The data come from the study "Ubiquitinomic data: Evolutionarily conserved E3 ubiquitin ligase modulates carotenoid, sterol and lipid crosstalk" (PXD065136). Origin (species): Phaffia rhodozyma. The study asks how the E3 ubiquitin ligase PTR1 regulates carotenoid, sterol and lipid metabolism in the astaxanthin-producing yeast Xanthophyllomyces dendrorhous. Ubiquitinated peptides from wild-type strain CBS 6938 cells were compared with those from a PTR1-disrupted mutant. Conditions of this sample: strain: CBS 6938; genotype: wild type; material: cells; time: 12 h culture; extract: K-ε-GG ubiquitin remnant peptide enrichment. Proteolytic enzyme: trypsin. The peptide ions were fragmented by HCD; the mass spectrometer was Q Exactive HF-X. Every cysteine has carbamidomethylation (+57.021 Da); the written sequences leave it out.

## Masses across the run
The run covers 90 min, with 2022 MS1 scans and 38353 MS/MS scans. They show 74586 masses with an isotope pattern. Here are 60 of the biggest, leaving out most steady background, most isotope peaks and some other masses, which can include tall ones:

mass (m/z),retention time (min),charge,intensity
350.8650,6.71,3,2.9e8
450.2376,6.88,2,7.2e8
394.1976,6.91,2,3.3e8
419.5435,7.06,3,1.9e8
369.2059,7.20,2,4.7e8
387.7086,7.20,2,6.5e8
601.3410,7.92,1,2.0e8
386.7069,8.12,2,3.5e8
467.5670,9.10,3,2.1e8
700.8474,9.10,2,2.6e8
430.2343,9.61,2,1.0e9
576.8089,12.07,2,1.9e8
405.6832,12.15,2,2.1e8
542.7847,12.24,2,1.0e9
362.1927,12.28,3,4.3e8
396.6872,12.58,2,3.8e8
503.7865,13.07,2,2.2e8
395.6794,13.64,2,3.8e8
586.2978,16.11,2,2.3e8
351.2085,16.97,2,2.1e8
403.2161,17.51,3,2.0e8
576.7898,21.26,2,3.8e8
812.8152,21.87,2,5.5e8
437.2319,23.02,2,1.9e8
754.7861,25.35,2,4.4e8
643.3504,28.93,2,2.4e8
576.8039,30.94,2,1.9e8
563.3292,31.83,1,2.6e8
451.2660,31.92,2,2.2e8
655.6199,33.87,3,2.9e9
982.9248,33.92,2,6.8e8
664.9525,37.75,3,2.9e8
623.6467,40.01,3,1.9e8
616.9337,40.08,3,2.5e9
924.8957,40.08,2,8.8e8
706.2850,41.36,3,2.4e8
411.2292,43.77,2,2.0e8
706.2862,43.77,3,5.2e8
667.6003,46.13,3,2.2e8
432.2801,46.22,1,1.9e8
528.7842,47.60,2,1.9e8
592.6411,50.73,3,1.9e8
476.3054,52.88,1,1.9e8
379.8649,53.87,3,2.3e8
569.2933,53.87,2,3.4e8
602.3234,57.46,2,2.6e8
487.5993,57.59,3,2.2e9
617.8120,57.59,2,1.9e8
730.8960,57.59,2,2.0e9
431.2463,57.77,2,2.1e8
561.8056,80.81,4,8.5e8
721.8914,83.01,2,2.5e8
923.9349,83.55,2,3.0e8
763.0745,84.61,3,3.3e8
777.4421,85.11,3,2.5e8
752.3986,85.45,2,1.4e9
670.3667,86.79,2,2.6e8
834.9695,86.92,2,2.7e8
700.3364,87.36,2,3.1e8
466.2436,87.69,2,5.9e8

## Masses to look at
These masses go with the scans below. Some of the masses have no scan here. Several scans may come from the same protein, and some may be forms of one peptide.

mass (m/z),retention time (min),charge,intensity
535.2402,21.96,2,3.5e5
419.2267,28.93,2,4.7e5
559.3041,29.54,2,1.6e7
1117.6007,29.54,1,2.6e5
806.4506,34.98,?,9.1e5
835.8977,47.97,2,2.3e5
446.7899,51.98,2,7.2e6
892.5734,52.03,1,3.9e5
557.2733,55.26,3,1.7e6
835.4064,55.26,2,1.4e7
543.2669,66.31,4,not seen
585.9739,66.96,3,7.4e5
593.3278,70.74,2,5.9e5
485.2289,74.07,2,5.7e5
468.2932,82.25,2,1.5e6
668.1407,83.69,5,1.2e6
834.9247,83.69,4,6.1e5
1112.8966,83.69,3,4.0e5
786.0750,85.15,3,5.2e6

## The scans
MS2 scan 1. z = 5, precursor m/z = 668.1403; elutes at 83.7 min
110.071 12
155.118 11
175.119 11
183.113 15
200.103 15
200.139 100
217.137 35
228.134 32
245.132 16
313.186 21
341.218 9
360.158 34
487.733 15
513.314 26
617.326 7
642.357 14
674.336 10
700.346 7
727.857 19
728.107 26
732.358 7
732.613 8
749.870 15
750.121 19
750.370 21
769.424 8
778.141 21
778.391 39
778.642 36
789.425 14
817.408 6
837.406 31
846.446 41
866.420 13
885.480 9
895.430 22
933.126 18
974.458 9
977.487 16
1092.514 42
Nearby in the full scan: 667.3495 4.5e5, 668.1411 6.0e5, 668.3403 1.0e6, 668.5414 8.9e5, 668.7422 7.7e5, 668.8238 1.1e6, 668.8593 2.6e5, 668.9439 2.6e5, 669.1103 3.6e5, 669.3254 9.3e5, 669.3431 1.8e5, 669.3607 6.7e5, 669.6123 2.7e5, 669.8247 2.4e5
Assignment: NILAQLSSPDKVQGHDSSTTGLIHYFQSHR
Chance of being right: 0.90
Other candidates: none found
From: Glucose-6-phosphate isomerase (A0A0F7SSV6, Phaffia rhodozyma)
Peak labels: a2 200.139, b2 228.134, y6 837.406, y24^3 895.430, internal LAQ 313.186, y25^3 933.126, y7^2 487.733, y23^3 866.420, H immonium 110.071, y1 175.119, y5 674.336, y7 974.458, b3 341.218, y14^2 817.408

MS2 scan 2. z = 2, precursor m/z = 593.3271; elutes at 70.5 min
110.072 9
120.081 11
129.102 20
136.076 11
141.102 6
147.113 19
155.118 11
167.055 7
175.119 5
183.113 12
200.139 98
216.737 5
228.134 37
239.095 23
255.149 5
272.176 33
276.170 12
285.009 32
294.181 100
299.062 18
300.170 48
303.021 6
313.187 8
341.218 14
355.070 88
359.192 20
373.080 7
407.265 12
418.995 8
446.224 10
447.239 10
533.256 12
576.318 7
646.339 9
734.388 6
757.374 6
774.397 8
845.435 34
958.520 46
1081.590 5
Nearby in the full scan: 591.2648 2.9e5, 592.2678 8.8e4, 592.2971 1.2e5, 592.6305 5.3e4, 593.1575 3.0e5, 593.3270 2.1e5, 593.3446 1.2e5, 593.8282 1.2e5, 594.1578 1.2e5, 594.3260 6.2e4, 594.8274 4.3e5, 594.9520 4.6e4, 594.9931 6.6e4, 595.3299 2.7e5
Assignment: NILAQLSSPDK
Chance of being right: 0.99
Other candidates: none found
From: Glucose-6-phosphate isomerase (A0A0F7SSV6, Phaffia rhodozyma)
Peak labels: a2 200.139, y9 958.520, b2 228.134, y8 845.435, y1-H2O 129.102, y3 359.192, y1 147.113, b3 341.218, y5 533.256, y4 446.224, y6 646.339, y7 774.397, internal LAQ 313.187, y7-NH3 757.374

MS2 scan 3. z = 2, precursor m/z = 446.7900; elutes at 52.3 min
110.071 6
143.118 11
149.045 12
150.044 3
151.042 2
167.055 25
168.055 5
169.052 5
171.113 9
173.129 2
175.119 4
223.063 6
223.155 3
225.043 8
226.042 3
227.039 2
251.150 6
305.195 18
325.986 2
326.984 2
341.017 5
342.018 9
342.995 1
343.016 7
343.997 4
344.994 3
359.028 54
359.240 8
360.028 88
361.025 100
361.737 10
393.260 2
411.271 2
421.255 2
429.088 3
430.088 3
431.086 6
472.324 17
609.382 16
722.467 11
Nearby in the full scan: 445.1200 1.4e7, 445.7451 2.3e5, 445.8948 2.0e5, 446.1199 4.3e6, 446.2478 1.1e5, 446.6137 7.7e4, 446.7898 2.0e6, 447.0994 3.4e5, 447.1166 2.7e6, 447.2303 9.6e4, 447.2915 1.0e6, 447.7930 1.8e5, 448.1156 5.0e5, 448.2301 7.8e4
Assignment: AVLHIALR
Chance of being right: 0.99
Other candidates: none found
From: Glucose-6-phosphate isomerase (A0A0F7SSV6, Phaffia rhodozyma)
Peak labels: y5^2 305.195, y4 472.324, y5 609.382, a2 143.118, y6 722.467, y6^2 361.737, b2 171.113, y3 359.240, H immonium 110.071, y1 175.119, y7^2 411.271, b4 421.255, a4 393.260

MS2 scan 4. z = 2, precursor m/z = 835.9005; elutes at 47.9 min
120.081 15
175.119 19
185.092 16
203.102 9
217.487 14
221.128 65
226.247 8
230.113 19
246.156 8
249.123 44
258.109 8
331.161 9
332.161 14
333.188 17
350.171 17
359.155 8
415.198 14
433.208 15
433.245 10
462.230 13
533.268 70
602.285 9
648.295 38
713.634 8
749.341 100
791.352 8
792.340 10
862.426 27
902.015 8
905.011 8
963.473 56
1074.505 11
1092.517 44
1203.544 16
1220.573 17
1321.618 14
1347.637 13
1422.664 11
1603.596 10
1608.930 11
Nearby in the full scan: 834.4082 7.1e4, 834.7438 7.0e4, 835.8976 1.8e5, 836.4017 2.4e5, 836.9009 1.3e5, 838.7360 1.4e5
Assignment: TFTTQETITN(deam)AESAR
Chance of being right: 0.99
Other candidates: none found
From: Glucose-6-phosphate isomerase (A0A0F7SSV6, Phaffia rhodozyma)
Peak labels: y7 749.341, y5 533.268, a2 221.128, y9 963.473, y10 1092.517, b2 249.123, y6 648.295, y8 862.426, y1 175.119, internal TQ 230.113, y3 333.188, b3 350.171, y11 1220.573, internal TT-H2O 185.092, y11-NH3 1203.544, b4-H2O 433.208, F immonium 120.081, b3-H2O 332.161, y12 1321.618, y4 462.230, y13 1422.664, y10-H2O 1074.505, b7-NH3 792.340, internal TTQ 331.161, internal TT 203.102, internal QE 258.109, internal TQE 359.155, b7-H2O 791.352, y2 246.156

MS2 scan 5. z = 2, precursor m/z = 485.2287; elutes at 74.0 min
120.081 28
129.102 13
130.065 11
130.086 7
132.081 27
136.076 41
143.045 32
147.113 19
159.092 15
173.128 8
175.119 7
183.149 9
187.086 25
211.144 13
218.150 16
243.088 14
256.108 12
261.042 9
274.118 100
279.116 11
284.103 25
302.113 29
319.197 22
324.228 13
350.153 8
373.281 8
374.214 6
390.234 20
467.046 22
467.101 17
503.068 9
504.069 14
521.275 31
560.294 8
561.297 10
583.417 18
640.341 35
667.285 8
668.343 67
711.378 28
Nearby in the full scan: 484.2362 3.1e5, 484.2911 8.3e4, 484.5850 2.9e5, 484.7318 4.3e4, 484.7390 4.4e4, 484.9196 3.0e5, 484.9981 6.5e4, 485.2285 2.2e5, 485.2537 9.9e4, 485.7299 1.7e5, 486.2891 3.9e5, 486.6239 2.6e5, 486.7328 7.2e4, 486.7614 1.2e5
Assignment: DWFMATAK
Chance of being right: 0.99
Other candidates: none found
From: Glucose-6-phosphate isomerase (A0A0F7SSV6, Phaffia rhodozyma)
Peak labels: a2 274.118, y6 668.343, y5 521.275, b2 302.113, F immonium 120.081, b2-H2O 284.103, y3 319.197, y4 390.234, y1 147.113, y2 218.150, W immonium 159.092, y1-H2O 129.102, internal FM 279.116, internal FMA 350.153, y1-NH3 130.086

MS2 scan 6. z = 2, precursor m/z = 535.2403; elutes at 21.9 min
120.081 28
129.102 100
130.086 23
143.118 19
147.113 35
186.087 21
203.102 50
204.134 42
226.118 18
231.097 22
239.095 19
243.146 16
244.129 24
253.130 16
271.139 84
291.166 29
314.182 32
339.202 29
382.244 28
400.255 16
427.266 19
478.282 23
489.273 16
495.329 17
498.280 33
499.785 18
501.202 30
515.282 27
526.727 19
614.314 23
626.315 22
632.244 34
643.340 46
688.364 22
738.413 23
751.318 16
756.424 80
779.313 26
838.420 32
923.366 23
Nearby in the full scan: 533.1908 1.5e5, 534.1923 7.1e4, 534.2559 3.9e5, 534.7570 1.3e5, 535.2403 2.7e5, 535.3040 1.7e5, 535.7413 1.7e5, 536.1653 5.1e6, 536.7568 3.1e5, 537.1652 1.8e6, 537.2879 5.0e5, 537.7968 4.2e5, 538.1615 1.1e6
Assignment: NRDDMFSGK
Chance of being right: 0.99
Other candidates: none found
From: Glucose-6-phosphate isomerase (A0A0F7SSV6, Phaffia rhodozyma)
Peak labels: y1-H2O 129.102, y2 204.134, y1 147.113, b5 632.244, b4 501.202, y3 291.166, F immonium 120.081, b6 779.313, b8 923.366, y1-NH3 130.086, p-NH3^2 526.727, a6 751.318

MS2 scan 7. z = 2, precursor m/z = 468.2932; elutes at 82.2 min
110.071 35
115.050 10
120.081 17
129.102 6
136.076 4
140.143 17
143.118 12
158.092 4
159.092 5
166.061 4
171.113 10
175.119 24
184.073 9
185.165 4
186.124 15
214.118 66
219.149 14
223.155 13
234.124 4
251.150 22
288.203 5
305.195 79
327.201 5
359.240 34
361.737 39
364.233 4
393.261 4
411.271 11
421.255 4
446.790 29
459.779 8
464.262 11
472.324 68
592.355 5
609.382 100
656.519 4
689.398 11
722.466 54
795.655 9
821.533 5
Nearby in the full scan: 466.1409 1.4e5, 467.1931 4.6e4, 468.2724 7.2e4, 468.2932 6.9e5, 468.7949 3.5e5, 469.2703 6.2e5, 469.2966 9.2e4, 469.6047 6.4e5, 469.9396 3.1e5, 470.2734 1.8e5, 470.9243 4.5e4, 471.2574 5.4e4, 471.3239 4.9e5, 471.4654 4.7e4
Against scan 3, this peptide measures about 43.01 Da heavier. Recurring here: scan 3's y1, y3, y4, y5, y5^2, y6, y6^2 and y7^2. Shifted by that mass: that scan's b2 to 214.118, b4 to 464.262.
Assignment: (carb)-AVLHIALR
Chance of being right: 0.90
Other candidates: none found
From: Glucose-6-phosphate isomerase (A0A0F7SSV6, Phaffia rhodozyma)
Peak labels: y5 609.382, y5^2 305.195, y4 472.324, b2 214.118, y6 722.466, y6^2 361.737, H immonium 110.071, y3 359.240, y1 175.119, internal LH 251.150, a2 186.124, internal LH-CO 223.155, y7^2 411.271, b4 464.262, b1 115.050, p-NH3^2 459.779, b3 327.201, y7 821.533, y2 288.203, y5-NH3 592.355, internal LHI 364.233, y1-NH3 158.092

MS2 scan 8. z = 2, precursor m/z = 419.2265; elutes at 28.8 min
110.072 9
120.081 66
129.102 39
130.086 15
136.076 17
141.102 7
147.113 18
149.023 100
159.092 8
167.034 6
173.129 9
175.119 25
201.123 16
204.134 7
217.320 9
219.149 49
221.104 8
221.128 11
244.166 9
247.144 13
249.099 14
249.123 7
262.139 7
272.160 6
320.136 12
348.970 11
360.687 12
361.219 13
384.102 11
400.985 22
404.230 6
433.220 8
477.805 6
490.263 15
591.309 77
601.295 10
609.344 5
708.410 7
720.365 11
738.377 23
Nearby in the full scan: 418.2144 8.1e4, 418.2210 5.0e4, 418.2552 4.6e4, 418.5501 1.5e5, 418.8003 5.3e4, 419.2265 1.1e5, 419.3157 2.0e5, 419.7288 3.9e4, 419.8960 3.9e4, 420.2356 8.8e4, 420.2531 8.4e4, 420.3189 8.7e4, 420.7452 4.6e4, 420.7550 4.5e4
Assignment: VFTESVR
Chance of being right: 0.99
Other candidates: none found
From: Glucose-6-phosphate isomerase (A0A0F7SSV6, Phaffia rhodozyma)
Peak labels: y5 591.309, F immonium 120.081, a2 219.149, y1 175.119, y6 738.377, y4 490.263, y3 361.219, b2 247.144, y6-H2O^2 360.687, internal FT-CO 221.128, y6-H2O 720.365, internal FT 249.123

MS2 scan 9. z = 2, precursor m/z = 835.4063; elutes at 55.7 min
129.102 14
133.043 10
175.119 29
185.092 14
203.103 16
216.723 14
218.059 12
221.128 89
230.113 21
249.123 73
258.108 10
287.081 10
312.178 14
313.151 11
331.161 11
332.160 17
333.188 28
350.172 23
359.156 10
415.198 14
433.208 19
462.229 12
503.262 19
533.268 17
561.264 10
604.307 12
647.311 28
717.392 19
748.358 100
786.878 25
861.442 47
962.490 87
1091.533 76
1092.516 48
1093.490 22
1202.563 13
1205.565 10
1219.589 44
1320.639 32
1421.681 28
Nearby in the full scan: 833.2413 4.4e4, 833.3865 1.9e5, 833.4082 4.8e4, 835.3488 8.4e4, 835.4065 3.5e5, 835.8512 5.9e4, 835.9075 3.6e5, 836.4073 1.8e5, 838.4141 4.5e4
Against scan 4, this peptide measures about 0.99 Da lighter. The peaks in common include scan 4's b2, b3, y1, y3, y4 and y5. Shifted by that mass: that scan's y6 to 647.311, y7 to 748.358, y8 to 861.442, y9 to 962.490, y10 to 1091.533.
Assignment: TFTTQETITNAESAR
Chance of being right: 0.99
Other candidates: none found
From: Glucose-6-phosphate isomerase (A0A0F7SSV6, Phaffia rhodozyma)
Peak labels: y7 748.358, a2 221.128, y9 962.490, y10 1091.533, b2 249.123, y8 861.442, y11 1219.589, y12 1320.639, y1 175.119, y6 647.311, y3 333.188, y13 1421.681, b3 350.172, internal TQ 230.113, b4-H2O 433.208, b3-H2O 332.160, y5 533.268, internal TT 203.103, internal TT-H2O 185.092, y11-NH3 1202.563, y4 462.229, internal TTQ-H2O 313.151, internal TTQ 331.161, internal TQE 359.156, internal QE 258.108, b5-H2O 561.264

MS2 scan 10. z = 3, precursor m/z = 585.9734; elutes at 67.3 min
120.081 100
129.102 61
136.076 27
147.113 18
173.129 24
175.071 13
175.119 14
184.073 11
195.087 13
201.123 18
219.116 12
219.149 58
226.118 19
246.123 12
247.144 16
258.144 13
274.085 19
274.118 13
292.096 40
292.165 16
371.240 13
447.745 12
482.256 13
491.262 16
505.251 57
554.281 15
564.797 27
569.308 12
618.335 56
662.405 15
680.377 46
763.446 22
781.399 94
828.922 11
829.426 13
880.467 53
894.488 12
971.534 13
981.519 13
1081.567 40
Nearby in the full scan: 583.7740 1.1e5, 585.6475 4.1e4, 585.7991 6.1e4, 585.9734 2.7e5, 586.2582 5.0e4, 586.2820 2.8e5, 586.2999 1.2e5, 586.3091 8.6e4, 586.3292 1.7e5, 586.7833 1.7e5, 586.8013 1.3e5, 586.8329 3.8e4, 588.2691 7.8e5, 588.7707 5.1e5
Assignment: VFEGNKPTNSIFFQK
Chance of being right: 0.90
Other candidates: none found
From: Glucose-6-phosphate isomerase (A0A0F7SSV6, Phaffia rhodozyma)
Peak labels: F immonium 120.081, y1-H2O 129.102, a2 219.149, y9 1081.567, y1 147.113, b2 247.144, y2-NH3 258.144, y14^2 iso1 829.426, y4 569.308, y14^2 828.922

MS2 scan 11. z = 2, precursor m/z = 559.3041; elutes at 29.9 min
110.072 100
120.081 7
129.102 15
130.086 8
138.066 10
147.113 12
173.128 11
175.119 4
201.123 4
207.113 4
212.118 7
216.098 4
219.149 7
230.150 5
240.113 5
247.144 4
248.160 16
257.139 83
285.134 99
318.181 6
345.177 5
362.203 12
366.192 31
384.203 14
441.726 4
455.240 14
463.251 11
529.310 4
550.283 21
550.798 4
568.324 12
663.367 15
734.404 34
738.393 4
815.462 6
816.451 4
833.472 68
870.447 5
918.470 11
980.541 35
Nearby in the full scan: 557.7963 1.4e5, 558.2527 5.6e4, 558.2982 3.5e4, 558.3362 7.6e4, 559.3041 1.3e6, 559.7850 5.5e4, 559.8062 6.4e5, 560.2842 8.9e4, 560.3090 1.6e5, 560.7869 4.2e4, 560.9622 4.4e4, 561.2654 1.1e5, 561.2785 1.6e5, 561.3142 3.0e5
Assignment: HFVALSTNTK
Chance of being right: 0.99
Other candidates: none found
From: Glucose-6-phosphate isomerase (A0A0F7SSV6, Phaffia rhodozyma)
Peak labels: H immonium 110.072, b2 285.134, a2 257.139, y8 833.472, y9 980.541, y7 734.404, b3-H2O 366.192, y5 550.283, y2 248.160, y1-H2O 129.102, y6 663.367, b3 384.203, b4 455.240, y1 147.113, b5 568.324, y3 362.203, y4 463.251, internal LS-CO 173.128, y1-NH3 130.086, internal FV-CO 219.149, F immonium 120.081, internal FVA 318.181, y8-H2O 815.462, y3-NH3 345.177, b8 870.447, y2-H2O 230.150, internal TN 216.098, internal LS 201.123, b7-H2O 738.393, y8-NH3 816.451, internal FV 247.144

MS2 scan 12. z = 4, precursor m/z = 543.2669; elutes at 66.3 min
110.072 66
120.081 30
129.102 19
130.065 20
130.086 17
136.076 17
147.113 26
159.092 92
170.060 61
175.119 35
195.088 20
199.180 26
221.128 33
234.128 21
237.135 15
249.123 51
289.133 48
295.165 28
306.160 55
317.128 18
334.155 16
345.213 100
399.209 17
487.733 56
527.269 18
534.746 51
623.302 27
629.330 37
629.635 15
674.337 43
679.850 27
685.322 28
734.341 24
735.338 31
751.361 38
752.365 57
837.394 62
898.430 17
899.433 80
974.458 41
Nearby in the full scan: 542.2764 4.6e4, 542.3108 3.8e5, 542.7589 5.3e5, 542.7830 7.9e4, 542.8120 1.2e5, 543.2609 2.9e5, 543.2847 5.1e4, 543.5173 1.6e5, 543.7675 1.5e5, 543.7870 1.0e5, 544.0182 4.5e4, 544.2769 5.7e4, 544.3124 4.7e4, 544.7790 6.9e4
Compared with scan 1, this peptide measures about 1166.63 Da lighter. Shared peaks include scan 1's y1, y5, y6, y7 and y7^2.
Assignment: VQGHDSSTTGLIHYFQSHR
Chance of being right: 0.90
Other candidates: none found
From: Glucose-6-phosphate isomerase (A0A0F7SSV6, Phaffia rhodozyma)
Peak labels: H immonium 110.072, y6 837.394, y7^2 487.733, y5 674.337, y7 974.458, y10^2 629.330, y1 175.119, F immonium 120.081, y11^2 679.850, y4 527.269, y3 399.209, Y immonium 136.076
Apparently also in the isolation window: WFQYDPTK (2+), giving y1 147.113, b2 334.155, y3 345.213, y5 623.302, y6 751.361, y7 898.430

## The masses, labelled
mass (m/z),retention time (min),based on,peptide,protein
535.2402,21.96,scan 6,NRDDMFSGK,Glucose-6-phosphate isomerase (A0A0F7SSV6)
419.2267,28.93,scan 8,VFTESVR,Glucose-6-phosphate isomerase (A0A0F7SSV6)
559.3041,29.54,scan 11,HFVALSTNTK,Glucose-6-phosphate isomerase (A0A0F7SSV6)
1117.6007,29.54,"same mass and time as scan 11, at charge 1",HFVALSTNTK,Glucose-6-phosphate isomerase (A0A0F7SSV6)
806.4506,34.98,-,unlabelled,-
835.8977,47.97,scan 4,TFTTQETITN(deam)AESAR,Glucose-6-phosphate isomerase (A0A0F7SSV6)
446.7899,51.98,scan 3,AVLHIALR,Glucose-6-phosphate isomerase (A0A0F7SSV6)
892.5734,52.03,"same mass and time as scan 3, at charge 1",AVLHIALR,Glucose-6-phosphate isomerase (A0A0F7SSV6)
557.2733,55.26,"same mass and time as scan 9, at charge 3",TFTTQETITNAESAR,Glucose-6-phosphate isomerase (A0A0F7SSV6)
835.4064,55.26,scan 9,TFTTQETITNAESAR,Glucose-6-phosphate isomerase (A0A0F7SSV6)
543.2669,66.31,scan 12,VQGHDSSTTGLIHYFQSHR,Glucose-6-phosphate isomerase (A0A0F7SSV6)
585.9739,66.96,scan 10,VFEGNKPTNSIFFQK,Glucose-6-phosphate isomerase (A0A0F7SSV6)
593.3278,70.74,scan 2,NILAQLSSPDK,Glucose-6-phosphate isomerase (A0A0F7SSV6)
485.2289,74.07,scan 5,DWFMATAK,Glucose-6-phosphate isomerase (A0A0F7SSV6)
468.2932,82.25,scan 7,(carb)-AVLHIALR,Glucose-6-phosphate isomerase (A0A0F7SSV6)
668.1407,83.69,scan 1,NILAQLSSPDKVQGHDSSTTGLIHYFQSHR,Glucose-6-phosphate isomerase (A0A0F7SSV6)
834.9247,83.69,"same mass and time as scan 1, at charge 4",NILAQLSSPDKVQGHDSSTTGLIHYFQSHR,Glucose-6-phosphate isomerase (A0A0F7SSV6)
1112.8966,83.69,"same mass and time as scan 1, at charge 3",NILAQLSSPDKVQGHDSSTTGLIHYFQSHR,Glucose-6-phosphate isomerase (A0A0F7SSV6)
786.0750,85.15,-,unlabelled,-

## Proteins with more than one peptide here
- Scans 1, 2, 3, 4, 5, 6, 7, 8, 9, 10, 11 and 12: 10 peptides of Glucose-6-phosphate isomerase (A0A0F7SSV6, Phaffia rhodozyma). These scans cover residues 86-94, 103-110, 134-140, 215-237, 245-254, 466-480 and 523-552 of its 553 residues.